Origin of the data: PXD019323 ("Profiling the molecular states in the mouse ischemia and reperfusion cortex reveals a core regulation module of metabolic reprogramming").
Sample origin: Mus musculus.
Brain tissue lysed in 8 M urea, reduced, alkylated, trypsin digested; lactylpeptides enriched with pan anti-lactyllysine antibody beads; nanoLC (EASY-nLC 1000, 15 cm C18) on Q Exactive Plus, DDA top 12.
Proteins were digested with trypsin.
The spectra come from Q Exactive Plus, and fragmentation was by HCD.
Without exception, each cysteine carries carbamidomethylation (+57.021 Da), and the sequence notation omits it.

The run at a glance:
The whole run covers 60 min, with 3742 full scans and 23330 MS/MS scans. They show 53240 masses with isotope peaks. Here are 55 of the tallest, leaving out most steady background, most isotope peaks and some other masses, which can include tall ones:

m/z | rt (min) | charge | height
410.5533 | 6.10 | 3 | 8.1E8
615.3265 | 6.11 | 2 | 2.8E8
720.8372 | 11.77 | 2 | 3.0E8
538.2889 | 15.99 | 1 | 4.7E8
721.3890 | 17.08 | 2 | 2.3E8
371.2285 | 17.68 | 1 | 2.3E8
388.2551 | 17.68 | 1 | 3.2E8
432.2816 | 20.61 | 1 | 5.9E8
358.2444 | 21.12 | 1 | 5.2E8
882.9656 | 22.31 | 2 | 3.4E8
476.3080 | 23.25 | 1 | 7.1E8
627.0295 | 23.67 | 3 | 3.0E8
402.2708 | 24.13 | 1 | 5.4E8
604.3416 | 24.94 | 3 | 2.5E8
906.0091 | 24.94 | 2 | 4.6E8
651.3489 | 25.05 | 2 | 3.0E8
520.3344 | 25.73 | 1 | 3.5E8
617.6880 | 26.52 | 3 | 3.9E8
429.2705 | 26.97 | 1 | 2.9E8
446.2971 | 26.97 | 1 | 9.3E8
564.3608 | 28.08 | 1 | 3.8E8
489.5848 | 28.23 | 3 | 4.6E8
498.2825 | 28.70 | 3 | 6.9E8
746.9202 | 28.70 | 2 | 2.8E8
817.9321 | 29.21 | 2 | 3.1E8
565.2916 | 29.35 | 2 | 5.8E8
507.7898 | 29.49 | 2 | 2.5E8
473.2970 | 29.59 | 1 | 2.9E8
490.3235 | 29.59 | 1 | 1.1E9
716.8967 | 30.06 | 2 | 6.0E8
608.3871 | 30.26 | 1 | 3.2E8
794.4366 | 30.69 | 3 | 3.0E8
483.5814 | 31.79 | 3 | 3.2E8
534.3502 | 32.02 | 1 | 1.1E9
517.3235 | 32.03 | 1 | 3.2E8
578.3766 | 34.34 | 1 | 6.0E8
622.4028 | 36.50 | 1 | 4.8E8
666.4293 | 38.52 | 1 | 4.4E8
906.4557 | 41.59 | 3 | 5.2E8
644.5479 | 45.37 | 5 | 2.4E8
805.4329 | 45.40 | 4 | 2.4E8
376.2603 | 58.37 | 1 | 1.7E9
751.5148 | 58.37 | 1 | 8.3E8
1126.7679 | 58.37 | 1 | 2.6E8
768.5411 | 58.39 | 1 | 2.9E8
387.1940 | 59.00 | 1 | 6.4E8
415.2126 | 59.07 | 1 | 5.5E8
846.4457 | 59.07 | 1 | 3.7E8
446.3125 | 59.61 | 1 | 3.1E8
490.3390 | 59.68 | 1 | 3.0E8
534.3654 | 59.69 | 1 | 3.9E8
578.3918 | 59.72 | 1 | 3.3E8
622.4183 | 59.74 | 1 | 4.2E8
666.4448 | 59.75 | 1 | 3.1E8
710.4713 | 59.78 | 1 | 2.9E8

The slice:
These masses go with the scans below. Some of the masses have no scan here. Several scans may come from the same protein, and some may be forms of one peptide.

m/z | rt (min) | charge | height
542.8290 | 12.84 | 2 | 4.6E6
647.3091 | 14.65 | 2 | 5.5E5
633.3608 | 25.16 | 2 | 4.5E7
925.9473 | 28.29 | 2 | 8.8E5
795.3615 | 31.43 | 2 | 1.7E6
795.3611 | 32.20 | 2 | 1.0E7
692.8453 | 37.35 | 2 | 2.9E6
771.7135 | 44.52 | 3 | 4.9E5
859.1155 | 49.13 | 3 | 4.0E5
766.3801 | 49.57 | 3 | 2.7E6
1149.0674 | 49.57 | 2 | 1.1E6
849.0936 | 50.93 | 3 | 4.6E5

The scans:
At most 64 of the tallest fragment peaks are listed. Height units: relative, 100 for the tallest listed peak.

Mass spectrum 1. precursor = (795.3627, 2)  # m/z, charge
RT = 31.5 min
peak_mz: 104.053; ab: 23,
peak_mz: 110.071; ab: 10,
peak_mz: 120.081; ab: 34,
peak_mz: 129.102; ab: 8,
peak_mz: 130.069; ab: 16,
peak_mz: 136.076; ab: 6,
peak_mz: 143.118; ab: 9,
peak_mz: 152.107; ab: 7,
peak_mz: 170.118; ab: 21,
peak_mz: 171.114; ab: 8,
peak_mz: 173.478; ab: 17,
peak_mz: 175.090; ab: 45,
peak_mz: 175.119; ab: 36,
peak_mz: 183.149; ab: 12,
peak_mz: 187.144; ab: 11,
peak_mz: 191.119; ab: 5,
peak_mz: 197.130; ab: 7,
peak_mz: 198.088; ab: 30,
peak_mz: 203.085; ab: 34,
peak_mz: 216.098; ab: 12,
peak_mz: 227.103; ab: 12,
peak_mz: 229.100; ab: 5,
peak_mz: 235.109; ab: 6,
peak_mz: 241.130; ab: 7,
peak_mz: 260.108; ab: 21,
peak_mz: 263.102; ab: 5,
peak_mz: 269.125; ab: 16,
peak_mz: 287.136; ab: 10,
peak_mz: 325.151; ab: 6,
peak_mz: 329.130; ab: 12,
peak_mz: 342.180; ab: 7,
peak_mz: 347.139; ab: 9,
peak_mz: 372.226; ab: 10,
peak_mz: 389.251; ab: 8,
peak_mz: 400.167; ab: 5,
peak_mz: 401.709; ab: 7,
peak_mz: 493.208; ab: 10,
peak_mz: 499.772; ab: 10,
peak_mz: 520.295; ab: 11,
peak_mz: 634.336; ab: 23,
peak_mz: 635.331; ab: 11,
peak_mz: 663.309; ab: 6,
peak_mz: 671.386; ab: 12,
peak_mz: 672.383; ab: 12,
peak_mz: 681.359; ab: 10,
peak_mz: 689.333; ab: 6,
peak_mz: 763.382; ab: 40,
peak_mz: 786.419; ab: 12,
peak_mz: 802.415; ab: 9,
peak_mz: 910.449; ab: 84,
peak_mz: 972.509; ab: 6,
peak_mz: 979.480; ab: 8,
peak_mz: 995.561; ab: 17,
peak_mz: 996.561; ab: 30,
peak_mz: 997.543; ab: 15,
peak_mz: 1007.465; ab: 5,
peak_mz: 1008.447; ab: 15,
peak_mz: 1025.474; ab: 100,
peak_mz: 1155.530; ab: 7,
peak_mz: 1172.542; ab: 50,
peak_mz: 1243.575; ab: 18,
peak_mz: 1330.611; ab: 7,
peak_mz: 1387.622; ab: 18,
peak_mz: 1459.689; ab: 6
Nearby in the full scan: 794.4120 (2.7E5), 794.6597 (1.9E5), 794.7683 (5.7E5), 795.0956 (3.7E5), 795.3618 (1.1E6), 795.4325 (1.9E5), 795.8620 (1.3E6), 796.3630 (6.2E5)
Match: MAGSAFDFENMK[hydroxyisobutyryl]R (0.90)
Assigned peaks: imm. M 104.05; imm. F 120.08; a2 175.09; y1 175.12; internal-AGS-H2O 198.09; b2 203.09; internal-AGS 216.10; internal-FD-CO 235.11; b3 260.11; internal-FD 263.10; internal-AGSA 287.14; b4-H2O 329.13; b4 347.14; y2-NH3 372.23; y2 389.25; b5-H2O 400.17; y3 520.30; y4 634.34; y5 763.38; y6 910.45; y7-H2O 1007.47; y7-NH3 1008.45; y7 1025.47; y8-NH3 1155.53; y8 1172.54; y9 1243.58; y10 1330.61; y11 1387.62

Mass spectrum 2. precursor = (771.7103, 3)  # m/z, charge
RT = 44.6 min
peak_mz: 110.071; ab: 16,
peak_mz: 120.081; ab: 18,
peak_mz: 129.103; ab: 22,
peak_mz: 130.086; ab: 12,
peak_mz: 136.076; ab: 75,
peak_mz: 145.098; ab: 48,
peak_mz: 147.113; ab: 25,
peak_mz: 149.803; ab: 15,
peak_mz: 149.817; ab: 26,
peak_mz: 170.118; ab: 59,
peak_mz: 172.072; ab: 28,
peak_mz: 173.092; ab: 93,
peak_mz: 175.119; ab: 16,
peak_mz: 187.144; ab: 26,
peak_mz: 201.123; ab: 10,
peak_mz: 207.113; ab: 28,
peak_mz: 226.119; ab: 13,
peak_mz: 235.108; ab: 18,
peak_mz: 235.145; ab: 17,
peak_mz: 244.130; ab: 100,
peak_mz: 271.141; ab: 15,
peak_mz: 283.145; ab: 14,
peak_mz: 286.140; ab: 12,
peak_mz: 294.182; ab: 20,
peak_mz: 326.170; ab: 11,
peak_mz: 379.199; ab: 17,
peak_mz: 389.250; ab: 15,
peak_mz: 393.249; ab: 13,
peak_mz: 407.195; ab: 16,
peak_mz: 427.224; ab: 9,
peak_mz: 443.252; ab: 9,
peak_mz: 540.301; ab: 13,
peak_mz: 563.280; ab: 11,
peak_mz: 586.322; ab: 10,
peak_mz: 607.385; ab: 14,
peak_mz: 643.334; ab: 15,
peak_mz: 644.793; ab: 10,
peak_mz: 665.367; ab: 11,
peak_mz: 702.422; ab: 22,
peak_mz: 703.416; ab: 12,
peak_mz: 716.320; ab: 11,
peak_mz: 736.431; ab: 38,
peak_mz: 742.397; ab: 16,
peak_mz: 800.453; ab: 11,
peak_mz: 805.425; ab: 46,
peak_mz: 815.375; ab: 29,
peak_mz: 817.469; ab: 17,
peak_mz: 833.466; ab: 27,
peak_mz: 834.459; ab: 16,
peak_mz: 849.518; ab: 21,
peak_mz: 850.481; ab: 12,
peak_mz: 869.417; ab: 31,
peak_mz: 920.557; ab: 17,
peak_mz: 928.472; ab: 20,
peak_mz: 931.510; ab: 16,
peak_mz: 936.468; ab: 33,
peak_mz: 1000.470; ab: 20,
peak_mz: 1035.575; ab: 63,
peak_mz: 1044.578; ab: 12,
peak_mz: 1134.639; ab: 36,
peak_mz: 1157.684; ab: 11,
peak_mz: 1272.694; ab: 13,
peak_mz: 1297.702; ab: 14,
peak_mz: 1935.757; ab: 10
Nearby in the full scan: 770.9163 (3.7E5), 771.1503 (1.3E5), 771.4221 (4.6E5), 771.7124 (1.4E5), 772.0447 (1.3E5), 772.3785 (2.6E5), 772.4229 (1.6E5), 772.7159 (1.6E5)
Match: VPSTETEALASNLMGM[Oxidation]FEK[hydroxyisobutyryl]R (0.40)
Assigned peaks: imm. F 120.08; y1 175.12; y2 389.25; y4 665.37; y6-CH4SO 805.43; b8 815.38; y6 869.42; b9 928.47; y7-CH4SO 936.47; y7 1000.47

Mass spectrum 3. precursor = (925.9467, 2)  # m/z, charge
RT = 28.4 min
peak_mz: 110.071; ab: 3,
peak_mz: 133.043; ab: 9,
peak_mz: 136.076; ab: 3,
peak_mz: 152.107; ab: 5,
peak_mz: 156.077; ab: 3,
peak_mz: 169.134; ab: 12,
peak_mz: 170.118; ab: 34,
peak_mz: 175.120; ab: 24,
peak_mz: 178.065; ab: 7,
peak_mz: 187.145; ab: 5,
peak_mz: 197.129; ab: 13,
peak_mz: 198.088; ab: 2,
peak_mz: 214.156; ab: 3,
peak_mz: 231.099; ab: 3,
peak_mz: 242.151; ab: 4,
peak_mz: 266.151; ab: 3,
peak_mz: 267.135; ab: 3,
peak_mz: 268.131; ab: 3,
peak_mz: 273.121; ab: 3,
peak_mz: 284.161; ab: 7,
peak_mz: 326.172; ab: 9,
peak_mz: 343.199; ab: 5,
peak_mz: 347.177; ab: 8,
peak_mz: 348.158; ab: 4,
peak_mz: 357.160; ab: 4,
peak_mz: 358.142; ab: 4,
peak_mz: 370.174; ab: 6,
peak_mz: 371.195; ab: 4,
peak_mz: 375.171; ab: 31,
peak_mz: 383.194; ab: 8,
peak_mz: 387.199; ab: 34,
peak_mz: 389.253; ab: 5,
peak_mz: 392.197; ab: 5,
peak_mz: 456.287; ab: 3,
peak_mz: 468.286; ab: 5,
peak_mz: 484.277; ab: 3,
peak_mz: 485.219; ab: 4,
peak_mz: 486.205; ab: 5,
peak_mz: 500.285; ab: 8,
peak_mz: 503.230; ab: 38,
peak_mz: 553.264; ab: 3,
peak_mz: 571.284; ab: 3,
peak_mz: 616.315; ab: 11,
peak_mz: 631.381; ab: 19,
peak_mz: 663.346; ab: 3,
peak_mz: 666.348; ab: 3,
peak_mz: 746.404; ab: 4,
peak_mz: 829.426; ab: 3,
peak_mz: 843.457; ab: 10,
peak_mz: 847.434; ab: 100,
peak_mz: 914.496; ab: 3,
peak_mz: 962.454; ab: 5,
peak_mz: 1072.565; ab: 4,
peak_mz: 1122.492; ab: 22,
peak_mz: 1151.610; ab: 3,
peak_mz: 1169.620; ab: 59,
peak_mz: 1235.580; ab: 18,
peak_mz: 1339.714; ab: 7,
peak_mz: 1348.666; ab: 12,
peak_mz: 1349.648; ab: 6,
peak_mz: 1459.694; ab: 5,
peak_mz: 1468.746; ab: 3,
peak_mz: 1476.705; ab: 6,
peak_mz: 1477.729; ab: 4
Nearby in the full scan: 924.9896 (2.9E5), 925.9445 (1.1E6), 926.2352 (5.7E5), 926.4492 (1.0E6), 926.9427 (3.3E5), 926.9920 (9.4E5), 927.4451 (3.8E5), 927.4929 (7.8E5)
Match: CK[hydroxyisobutyryl]QLICDPSYIPDR (0.90)
Assigned peaks: a1 133.04; imm. Y 136.08; y1 175.12; internal-QL-CO 214.16; internal-QL 242.15; y2-NH3 273.12; internal-IPD 326.17; internal-K[hydroxyisobutyryl]Q 343.20; a2 347.18; internal-PSY 348.16; b2-H2O 357.16; b2-NH3 358.14; y3-NH3 370.17; b2 375.17; y3 387.20; internal-K[hydroxyisobutyryl]QL 456.29; b3-H2O 485.22; b3-NH3 486.21; y4 500.29; b3 503.23; b4 616.32; y5 663.35; y7-H2O 829.43; y7 847.43; y8 962.45; y9 1122.49; y10 1235.58; y11 1348.67; y12-NH3 1459.69

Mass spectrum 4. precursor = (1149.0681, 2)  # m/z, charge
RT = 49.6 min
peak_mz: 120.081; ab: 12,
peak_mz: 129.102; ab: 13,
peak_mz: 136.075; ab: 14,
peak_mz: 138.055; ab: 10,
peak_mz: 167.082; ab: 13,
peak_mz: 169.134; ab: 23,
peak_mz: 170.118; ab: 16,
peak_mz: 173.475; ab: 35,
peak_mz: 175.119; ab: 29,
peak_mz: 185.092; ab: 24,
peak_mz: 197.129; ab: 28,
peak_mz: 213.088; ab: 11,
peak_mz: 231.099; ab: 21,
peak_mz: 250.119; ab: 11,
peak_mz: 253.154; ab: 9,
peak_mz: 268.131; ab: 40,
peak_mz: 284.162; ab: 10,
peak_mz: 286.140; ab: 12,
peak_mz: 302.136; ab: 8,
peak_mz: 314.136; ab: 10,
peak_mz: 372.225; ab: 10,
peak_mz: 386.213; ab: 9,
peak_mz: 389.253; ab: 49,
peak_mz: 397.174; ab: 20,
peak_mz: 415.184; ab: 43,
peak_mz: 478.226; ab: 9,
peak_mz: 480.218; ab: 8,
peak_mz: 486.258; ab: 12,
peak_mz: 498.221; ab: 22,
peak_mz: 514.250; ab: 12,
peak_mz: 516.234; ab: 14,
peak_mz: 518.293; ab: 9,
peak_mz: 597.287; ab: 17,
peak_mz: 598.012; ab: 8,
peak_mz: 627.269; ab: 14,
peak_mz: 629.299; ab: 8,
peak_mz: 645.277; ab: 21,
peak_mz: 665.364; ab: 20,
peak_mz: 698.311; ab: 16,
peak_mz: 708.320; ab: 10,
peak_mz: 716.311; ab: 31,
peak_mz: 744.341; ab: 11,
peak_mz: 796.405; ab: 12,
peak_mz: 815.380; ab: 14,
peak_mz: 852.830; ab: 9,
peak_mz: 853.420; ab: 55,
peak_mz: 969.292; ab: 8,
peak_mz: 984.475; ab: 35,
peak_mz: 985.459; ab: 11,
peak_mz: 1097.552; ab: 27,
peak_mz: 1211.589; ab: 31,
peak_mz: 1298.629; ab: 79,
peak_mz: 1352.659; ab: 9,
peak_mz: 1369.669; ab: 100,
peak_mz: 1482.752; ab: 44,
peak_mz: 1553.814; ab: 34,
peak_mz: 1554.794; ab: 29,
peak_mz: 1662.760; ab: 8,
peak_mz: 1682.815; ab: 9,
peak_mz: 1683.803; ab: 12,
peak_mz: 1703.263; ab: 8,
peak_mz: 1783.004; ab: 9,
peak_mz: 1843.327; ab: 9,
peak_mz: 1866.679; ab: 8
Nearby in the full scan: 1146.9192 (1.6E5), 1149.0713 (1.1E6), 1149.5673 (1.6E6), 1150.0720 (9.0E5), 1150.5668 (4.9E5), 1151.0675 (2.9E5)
Match: VPSTETEALASNLMGMFEK[hydroxyisobutyryl]R (0.90)
Assigned peaks: imm. F 120.08; internal-PS-H2O 167.08; a2 169.13; y1 175.12; internal-PS 185.09; b2 197.13; internal-TE-H2O 213.09; internal-TE 231.10; internal-PST-H2O 268.13; b3 284.16; internal-PST 286.14; internal-TEA 302.14; y2-NH3 372.23; y2 389.25; internal-PSTE 415.18; a5 486.26; b5 514.25; internal-PSTET 516.23; y3 518.29; b6-H2O 597.29; internal-PSTETE 645.28; y4 665.36; b7 744.34; y5 796.41; b8 815.38; y6 853.42; y7 984.48; y8 1097.55; y9 1211.59; y10 1298.63; y11-NH3 1352.66; y11 1369.67; y12 1482.75; y14 1682.82

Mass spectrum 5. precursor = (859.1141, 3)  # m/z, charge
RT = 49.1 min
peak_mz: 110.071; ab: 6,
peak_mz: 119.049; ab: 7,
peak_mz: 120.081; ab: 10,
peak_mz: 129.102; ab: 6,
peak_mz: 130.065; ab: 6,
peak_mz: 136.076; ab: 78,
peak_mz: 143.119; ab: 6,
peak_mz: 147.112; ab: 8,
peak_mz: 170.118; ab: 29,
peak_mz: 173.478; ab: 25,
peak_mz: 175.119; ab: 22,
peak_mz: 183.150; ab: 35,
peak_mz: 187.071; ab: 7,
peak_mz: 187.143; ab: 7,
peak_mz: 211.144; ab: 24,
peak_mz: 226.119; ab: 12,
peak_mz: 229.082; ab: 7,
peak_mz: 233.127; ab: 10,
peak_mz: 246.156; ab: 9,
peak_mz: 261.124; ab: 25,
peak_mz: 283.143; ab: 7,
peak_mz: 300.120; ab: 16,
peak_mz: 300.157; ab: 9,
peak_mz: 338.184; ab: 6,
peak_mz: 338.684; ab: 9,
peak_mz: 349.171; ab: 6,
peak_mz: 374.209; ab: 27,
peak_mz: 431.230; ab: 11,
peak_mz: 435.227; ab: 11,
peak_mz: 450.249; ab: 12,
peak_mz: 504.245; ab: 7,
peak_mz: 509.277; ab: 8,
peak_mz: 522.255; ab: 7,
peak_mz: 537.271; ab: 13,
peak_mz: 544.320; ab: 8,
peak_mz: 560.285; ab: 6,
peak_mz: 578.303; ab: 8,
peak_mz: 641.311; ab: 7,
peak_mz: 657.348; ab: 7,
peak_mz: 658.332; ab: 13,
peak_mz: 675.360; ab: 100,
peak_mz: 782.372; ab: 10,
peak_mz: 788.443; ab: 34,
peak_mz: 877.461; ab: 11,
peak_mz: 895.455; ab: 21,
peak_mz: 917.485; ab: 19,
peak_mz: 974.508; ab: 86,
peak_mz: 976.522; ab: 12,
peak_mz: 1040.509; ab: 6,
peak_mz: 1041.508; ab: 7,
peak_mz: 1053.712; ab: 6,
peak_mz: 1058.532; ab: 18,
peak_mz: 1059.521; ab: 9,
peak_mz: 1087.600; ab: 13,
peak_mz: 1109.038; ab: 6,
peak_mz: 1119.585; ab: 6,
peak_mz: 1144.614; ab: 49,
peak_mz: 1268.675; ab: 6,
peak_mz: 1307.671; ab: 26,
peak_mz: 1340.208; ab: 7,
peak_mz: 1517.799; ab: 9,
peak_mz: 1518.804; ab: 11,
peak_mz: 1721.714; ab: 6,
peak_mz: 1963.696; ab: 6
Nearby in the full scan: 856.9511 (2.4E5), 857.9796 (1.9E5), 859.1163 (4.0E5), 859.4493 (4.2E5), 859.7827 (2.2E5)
Match: YGK[hydroxyisobutyryl]SPYLYPLYGLGELPQGFAR (0.85)
Assigned peaks: imm. F 120.08; imm. Y 136.08; y1 175.12; internal-PL-CO 183.15; internal-GE 187.07; internal-PL 211.14; internal-PQ 226.12; internal-PY-CO 233.13; y2 246.16; internal-PY 261.12; internal-PQG 283.14; internal-LGE 300.16; y6++ 338.18; internal-PYL 374.21; internal-PLYG 431.23; b3 435.23; y4 450.25; b4-H2O 504.25; b4 522.26; internal-PYLY 537.27; y5 578.30; y6-NH3 658.33; y6 675.36; b6 782.37; y7 788.44; b7-H2O 877.46; b7 895.46; y8 917.49; y9 974.51; b8-H2O 1040.51; b8-NH3 1041.51; b8 1058.53; y10 1087.60; y11 1144.61; b10 1268.68; y12 1307.67; y14 1517.80; y14 iso1 1518.80

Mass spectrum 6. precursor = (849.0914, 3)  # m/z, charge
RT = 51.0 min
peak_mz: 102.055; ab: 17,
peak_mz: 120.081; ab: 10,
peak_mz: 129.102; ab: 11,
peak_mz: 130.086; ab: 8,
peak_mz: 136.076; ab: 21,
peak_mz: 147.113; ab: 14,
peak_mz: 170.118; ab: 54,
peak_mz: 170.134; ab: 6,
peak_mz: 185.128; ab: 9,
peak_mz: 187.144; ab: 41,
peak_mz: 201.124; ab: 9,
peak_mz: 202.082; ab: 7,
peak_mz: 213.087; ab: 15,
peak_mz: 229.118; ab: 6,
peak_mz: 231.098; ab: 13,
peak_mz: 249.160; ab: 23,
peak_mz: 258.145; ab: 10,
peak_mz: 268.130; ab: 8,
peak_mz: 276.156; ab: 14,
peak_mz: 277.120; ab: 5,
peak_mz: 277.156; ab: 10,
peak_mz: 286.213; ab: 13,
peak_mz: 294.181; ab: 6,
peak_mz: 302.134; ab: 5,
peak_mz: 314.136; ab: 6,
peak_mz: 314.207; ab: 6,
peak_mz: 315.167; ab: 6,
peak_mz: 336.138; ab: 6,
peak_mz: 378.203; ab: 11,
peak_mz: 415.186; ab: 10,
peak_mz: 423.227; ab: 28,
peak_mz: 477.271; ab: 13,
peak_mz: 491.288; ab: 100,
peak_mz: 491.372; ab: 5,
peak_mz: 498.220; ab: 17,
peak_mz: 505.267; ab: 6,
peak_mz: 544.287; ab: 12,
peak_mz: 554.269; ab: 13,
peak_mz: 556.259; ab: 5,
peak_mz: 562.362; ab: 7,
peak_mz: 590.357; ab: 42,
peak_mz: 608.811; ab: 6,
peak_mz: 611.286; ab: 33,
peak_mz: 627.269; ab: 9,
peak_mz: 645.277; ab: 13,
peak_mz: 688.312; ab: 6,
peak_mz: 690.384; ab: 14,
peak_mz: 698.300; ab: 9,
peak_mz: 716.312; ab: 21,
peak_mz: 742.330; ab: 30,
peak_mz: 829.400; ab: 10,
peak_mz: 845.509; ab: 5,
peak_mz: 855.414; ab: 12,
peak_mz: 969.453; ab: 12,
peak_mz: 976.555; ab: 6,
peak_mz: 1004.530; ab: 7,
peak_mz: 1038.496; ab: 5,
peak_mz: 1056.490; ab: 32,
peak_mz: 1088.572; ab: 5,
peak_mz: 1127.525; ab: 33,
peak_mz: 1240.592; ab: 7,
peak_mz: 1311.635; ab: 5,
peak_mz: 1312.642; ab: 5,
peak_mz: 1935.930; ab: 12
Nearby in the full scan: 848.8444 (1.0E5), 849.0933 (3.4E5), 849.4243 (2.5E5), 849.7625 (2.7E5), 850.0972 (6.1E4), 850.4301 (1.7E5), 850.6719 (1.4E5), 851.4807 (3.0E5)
Match: IYK[hydroxyisobutyryl]VPSTETEALASNLMGMFEK (0.90)
Assigned peaks: imm. E 102.06; imm. F 120.08; y1-H2O 129.10; y1-NH3 130.09; imm. Y 136.08; y1 147.11; internal-AL 185.13; internal-SN 202.08; internal-TE-H2O 213.09; internal-TE 231.10; a2 249.16; y2-H2O 258.15; y2 276.16; internal-FE 277.12; b2 277.16; internal-K[hydroxyisobutyryl]V-CO 286.21; internal-TEA 302.13; internal-K[hydroxyisobutyryl]V 314.21; internal-SNL 315.17; internal-GMF 336.14; internal-YK[hydroxyisobutyryl] 378.20; internal-PSTE 415.19; y3 423.23; internal-YK[hydroxyisobutyryl]V 477.27; b3 491.29; b9-H2O++ 544.29; y4 554.27; a4 562.36; b4 590.36; b10-H2O++ 608.81; y5 611.29; internal-PSTETE 645.28; y6 742.33; y7 855.41; y8 969.45; b8 1004.53; y9 1056.49; y10 1127.53; y12 1311.64; y12 iso1 1312.64

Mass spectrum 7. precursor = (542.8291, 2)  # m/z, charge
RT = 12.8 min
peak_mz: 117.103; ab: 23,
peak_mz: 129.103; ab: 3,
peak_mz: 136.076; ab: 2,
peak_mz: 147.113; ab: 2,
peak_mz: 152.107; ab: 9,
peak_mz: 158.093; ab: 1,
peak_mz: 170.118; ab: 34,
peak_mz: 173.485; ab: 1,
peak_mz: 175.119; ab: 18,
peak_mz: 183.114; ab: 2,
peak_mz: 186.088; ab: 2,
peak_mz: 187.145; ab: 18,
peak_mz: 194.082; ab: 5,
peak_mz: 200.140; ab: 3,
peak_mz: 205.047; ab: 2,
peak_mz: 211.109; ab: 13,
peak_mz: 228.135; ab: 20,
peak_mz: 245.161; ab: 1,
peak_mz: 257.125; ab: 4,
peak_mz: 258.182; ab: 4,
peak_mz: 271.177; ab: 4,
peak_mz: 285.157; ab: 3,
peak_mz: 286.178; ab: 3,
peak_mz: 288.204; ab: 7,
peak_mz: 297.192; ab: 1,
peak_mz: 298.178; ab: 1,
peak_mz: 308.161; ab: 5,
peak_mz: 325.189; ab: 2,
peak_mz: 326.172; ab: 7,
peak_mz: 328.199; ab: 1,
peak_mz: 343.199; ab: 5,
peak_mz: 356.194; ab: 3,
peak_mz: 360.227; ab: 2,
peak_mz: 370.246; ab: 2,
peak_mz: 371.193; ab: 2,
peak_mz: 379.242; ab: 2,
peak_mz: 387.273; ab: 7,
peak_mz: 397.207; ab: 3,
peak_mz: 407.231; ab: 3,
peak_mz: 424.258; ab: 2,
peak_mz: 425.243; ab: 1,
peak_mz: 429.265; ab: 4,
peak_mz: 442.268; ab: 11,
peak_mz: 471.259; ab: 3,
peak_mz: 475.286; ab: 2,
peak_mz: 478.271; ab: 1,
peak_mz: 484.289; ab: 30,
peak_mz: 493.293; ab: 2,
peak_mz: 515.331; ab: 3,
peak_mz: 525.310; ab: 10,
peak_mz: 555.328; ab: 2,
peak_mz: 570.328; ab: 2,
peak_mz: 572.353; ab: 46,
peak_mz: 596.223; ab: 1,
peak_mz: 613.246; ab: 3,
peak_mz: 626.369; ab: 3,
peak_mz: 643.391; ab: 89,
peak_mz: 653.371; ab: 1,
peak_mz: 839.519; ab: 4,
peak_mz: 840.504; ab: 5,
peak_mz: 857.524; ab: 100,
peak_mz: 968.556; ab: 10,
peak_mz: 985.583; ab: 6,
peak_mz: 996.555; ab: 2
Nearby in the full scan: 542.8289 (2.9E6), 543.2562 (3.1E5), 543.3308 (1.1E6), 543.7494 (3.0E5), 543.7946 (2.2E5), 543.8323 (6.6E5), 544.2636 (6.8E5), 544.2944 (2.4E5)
Match: VQK[hydroxyisobutyryl]AGQVIR (0.90)
Assigned peaks: y1-NH3 158.09; y1 175.12; internal-GQ 186.09; a2 200.14; b2-NH3 211.11; b2 228.14; internal-AGQ 257.13; internal-K[hydroxyisobutyryl]A-CO 258.18; y2-NH3 271.18; internal-GQV 285.16; internal-K[hydroxyisobutyryl]A 286.18; y2 288.20; internal-QK[hydroxyisobutyryl] 343.20; internal-AGQV 356.19; y3-NH3 370.25; y3 387.27; b3-H2O 424.26; b3-NH3 425.24; y7++ 429.27; b3 442.27; internal-QK[hydroxyisobutyryl]AG 471.26; y8++ 493.29; y4 515.33; y5-NH3 555.33; b5 570.33; y5 572.35; y6-NH3 626.37; y6 643.39; y7-NH3 840.50; y7 857.52; y8-NH3 968.56; y8 985.58

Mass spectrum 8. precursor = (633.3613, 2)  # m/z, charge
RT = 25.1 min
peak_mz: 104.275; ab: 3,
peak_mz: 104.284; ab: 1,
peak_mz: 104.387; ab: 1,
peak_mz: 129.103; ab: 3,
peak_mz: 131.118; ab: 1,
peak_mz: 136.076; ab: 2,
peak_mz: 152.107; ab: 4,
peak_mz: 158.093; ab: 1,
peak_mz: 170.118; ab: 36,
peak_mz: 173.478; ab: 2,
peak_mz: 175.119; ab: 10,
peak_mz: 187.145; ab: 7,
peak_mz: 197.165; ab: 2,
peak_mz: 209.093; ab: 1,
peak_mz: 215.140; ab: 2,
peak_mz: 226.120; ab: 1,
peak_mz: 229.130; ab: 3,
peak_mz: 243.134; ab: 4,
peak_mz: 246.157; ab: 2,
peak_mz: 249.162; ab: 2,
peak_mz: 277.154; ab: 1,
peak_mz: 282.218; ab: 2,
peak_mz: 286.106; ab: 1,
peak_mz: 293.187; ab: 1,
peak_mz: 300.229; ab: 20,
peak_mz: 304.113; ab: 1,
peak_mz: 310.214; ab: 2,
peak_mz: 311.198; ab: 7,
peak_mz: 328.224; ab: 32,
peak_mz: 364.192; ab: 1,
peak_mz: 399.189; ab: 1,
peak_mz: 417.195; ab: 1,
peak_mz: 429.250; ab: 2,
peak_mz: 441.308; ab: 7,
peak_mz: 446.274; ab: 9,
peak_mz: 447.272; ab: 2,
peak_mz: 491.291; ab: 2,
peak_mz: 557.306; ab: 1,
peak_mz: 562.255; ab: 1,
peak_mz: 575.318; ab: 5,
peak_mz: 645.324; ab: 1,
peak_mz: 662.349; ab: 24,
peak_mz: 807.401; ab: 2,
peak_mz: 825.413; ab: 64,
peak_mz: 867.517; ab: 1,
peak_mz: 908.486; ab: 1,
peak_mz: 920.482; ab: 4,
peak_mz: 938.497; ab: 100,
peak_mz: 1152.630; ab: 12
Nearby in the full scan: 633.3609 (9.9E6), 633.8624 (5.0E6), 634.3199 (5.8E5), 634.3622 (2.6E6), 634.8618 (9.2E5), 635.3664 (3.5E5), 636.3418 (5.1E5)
Match: IK[hydroxyisobutyryl]LYSESLAR (0.90)
Assigned peaks: imm. Y 136.08; y1-NH3 158.09; y1 175.12; y2-NH3 229.13; y2 246.16; internal-LY-CO 249.16; internal-LY 277.15; internal-SES-H2O 286.11; a2 300.23; internal-SES 304.11; b2-H2O 310.21; b2-NH3 311.20; b2 328.22; y4-NH3 429.25; b3 441.31; y4 446.27; internal-K[hydroxyisobutyryl]LY 491.29; y5-H2O 557.31; y5 575.32; y6-NH3 645.32; y6 662.35; y7-H2O 807.40; y7 825.41; y8-H2O 920.48; y8 938.50; y9 1152.63

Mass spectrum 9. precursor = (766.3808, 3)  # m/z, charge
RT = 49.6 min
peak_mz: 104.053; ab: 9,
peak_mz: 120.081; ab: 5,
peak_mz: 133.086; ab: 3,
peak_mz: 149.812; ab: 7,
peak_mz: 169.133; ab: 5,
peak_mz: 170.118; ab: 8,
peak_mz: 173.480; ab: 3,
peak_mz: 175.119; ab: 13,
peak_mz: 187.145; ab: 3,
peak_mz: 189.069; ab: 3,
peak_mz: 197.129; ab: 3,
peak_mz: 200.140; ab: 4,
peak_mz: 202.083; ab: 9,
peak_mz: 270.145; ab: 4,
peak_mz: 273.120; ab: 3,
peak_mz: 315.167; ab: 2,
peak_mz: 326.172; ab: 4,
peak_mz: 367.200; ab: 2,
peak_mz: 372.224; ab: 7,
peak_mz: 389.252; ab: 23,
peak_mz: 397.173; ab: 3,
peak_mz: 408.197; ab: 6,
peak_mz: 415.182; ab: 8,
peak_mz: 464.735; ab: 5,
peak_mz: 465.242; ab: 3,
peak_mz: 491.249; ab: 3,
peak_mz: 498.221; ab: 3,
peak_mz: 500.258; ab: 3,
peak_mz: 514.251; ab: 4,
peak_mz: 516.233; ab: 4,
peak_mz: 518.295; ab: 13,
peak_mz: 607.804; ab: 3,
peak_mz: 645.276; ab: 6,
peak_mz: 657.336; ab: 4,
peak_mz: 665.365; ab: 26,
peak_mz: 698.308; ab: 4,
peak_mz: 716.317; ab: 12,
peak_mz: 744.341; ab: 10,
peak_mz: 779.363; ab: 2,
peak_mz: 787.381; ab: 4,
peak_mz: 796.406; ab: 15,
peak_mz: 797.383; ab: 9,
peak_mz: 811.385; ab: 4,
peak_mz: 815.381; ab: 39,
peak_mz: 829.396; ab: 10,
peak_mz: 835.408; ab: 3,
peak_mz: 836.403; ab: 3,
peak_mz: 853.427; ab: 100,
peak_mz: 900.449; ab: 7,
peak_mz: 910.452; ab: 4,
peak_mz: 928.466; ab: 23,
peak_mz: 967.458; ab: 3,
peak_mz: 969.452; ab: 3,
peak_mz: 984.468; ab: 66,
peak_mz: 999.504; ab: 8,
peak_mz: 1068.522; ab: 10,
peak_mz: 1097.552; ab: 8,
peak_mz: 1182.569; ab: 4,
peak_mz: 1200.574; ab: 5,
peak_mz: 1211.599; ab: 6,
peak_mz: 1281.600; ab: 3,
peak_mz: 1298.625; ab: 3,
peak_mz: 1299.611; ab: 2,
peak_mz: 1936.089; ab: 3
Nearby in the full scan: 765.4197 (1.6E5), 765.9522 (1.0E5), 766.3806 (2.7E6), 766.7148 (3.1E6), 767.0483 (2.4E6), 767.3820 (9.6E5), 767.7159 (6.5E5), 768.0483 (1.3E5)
Same neutral mass as scan 4, at another charge and at about the same time. The peaks in common include that scan's y3, y4, y5, y6, y7, y8, y9 and y10.
Match: VPSTETEALASNLMGMFEK[hydroxyisobutyryl]R (0.90)
Assigned peaks: imm. M 104.05; imm. F 120.08; a2 169.13; y1 175.12; internal-MG 189.07; b2 197.13; internal-SN 202.08; internal-ASN 273.12; internal-SNL 315.17; b4-H2O 367.20; y2-NH3 372.22; y2 389.25; internal-PSTE 415.18; internal-FEK[hydroxyisobutyryl] 491.25; b5 514.25; internal-PSTET 516.23; y3 518.30; internal-PSTETE 645.28; y4 665.37; b7 744.34; a8 787.38; y5 796.41; b8 815.38; y6-H2O 835.41; y6-NH3 836.40; y6 853.43; b9-H2O 910.45; b9 928.47; y7 984.47; b10 999.50; b11-H2O 1068.52; y8 1097.55; b12-H2O 1182.57; b12 1200.57; y9 1211.60; y10-NH3 1281.60; y10 1298.63

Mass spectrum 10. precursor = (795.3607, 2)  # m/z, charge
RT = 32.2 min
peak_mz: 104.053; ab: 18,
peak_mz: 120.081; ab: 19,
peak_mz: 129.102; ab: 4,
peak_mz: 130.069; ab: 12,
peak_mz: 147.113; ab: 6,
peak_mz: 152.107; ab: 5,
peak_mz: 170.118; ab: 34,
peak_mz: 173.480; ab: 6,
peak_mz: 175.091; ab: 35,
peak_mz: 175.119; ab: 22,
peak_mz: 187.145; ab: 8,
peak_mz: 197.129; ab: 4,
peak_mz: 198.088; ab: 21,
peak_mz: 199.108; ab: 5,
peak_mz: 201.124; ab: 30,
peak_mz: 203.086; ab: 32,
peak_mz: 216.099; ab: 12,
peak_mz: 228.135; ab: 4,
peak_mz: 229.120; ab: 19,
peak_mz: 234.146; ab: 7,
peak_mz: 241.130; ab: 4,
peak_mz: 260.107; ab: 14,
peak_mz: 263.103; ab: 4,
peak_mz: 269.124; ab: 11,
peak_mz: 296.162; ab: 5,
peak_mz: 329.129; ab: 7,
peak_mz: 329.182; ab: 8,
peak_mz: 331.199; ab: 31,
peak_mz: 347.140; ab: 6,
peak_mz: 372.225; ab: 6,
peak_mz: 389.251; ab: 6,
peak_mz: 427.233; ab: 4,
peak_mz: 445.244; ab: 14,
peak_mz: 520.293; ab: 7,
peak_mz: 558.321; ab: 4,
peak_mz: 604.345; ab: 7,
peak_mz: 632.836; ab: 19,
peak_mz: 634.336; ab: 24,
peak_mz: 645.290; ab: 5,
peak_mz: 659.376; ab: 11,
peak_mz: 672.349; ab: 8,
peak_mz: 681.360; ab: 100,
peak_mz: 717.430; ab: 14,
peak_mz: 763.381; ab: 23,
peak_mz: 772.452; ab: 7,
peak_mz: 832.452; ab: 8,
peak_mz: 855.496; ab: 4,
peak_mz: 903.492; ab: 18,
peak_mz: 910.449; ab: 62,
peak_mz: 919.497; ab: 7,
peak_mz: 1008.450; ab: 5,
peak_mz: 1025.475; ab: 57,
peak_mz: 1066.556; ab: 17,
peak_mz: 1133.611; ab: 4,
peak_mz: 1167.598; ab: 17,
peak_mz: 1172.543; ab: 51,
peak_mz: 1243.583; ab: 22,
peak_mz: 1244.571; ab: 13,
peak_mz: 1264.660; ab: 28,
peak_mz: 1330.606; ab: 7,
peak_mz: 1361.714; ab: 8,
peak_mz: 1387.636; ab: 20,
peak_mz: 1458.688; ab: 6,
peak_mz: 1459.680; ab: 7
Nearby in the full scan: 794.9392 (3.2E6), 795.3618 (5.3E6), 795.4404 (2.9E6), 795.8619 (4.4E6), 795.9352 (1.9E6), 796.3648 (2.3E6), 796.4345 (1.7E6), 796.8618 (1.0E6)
Same precursor as scan 1. Shared peaks include that scan's y4, y5, y6, y7, y8, y9, y10 and y11.
Match: MAGSAFDFENMK[hydroxyisobutyryl]R (0.90)
Assigned peaks: imm. M 104.05; imm. F 120.08; a2 175.09; y1 175.12; internal-AGS-H2O 198.09; b2 203.09; internal-AGS 216.10; b3 260.11; internal-FD 263.10; b4-H2O 329.13; b4 347.14; y2-NH3 372.23; y2 389.25; y3 520.29; y4 634.34; y5 763.38; y6 910.45; y7-NH3 1008.45; y7 1025.48; y8 1172.54; y9 1243.58; y10 1330.61; y11 1387.64

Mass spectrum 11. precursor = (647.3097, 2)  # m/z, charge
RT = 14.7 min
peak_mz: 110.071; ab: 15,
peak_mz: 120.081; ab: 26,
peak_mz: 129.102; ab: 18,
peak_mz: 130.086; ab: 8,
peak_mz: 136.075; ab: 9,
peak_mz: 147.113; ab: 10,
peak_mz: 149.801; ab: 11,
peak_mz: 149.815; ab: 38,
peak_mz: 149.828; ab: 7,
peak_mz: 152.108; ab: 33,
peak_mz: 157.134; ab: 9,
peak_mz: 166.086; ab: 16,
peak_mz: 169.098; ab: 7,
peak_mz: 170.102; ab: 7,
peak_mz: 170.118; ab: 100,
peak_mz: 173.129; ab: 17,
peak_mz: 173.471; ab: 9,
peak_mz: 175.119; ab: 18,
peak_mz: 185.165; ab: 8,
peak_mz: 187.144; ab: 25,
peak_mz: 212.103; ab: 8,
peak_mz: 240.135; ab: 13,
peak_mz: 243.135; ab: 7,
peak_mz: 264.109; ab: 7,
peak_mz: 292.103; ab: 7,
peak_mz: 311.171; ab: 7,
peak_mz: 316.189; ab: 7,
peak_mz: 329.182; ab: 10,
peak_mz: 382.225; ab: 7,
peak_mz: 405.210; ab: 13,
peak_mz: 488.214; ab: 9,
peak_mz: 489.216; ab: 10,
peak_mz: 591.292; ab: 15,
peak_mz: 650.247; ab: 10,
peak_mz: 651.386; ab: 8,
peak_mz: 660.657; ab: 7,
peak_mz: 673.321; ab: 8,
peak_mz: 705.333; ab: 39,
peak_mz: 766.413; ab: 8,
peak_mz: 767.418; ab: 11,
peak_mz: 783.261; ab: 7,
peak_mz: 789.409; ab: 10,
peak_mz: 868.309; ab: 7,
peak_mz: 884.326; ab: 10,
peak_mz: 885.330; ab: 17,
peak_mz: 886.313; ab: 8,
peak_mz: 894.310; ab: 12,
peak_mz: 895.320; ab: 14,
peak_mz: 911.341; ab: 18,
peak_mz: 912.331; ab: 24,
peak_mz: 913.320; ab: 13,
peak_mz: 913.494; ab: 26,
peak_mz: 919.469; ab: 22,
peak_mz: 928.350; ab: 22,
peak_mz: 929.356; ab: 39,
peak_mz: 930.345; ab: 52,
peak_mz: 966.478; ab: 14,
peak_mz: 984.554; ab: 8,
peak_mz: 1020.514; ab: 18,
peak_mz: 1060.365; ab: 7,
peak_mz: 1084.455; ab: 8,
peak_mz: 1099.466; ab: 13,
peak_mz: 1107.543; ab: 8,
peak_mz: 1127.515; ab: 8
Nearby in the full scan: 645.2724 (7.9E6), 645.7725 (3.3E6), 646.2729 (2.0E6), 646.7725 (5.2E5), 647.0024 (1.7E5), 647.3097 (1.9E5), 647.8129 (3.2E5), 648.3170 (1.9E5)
Match: ADSTK[hydroxyisobutyryl]NWTER (0.40)
Assigned peaks: y1 175.12; y3 405.21; y4 591.29; y5 705.33; y6 919.47; y7 1020.51; y8 1107.54

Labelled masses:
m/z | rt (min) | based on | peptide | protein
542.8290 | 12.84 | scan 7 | VQK[hydroxyisobutyryl]AGQVIR | Gdi1
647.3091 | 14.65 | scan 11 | ADSTK[hydroxyisobutyryl]NWTER (only a guess) | Sh3glb2, if the peptide is right
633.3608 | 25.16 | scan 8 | IK[hydroxyisobutyryl]LYSESLAR | Gdi1 (or a close relative)
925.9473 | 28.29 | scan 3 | CK[hydroxyisobutyryl]QLICDPSYIPDR | Gdi1
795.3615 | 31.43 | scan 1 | MAGSAFDFENMK[hydroxyisobutyryl]R | Gdi1
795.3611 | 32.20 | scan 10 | MAGSAFDFENMK[hydroxyisobutyryl]R | Gdi1
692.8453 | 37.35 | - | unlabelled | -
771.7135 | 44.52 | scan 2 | VPSTETEALASNLMGM[Oxidation]FEK[hydroxyisobutyryl]R (only a guess) | Gdi1, if the peptide is right
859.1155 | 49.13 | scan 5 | YGK[hydroxyisobutyryl]SPYLYPLYGLGELPQGFAR | Gdi1 (or a close relative)
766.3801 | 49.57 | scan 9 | VPSTETEALASNLMGMFEK[hydroxyisobutyryl]R | Gdi1
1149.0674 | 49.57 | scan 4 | VPSTETEALASNLMGMFEK[hydroxyisobutyryl]R | Gdi1
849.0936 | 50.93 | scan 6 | IYK[hydroxyisobutyryl]VPSTETEALASNLMGMFEK | Gdi1

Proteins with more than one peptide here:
- Scans 1, 3, 4, 5, 6, 7, 8, 9 and 10: 7 peptides of Rab GDP dissociation inhibitor alpha (Gdi1, P50396). These scans cover residues 116-138, 209-240, 277-299 and 424-436 of its 447 residues. 2 of the peptides could also come from a close relative. Scan 2 may belong here too.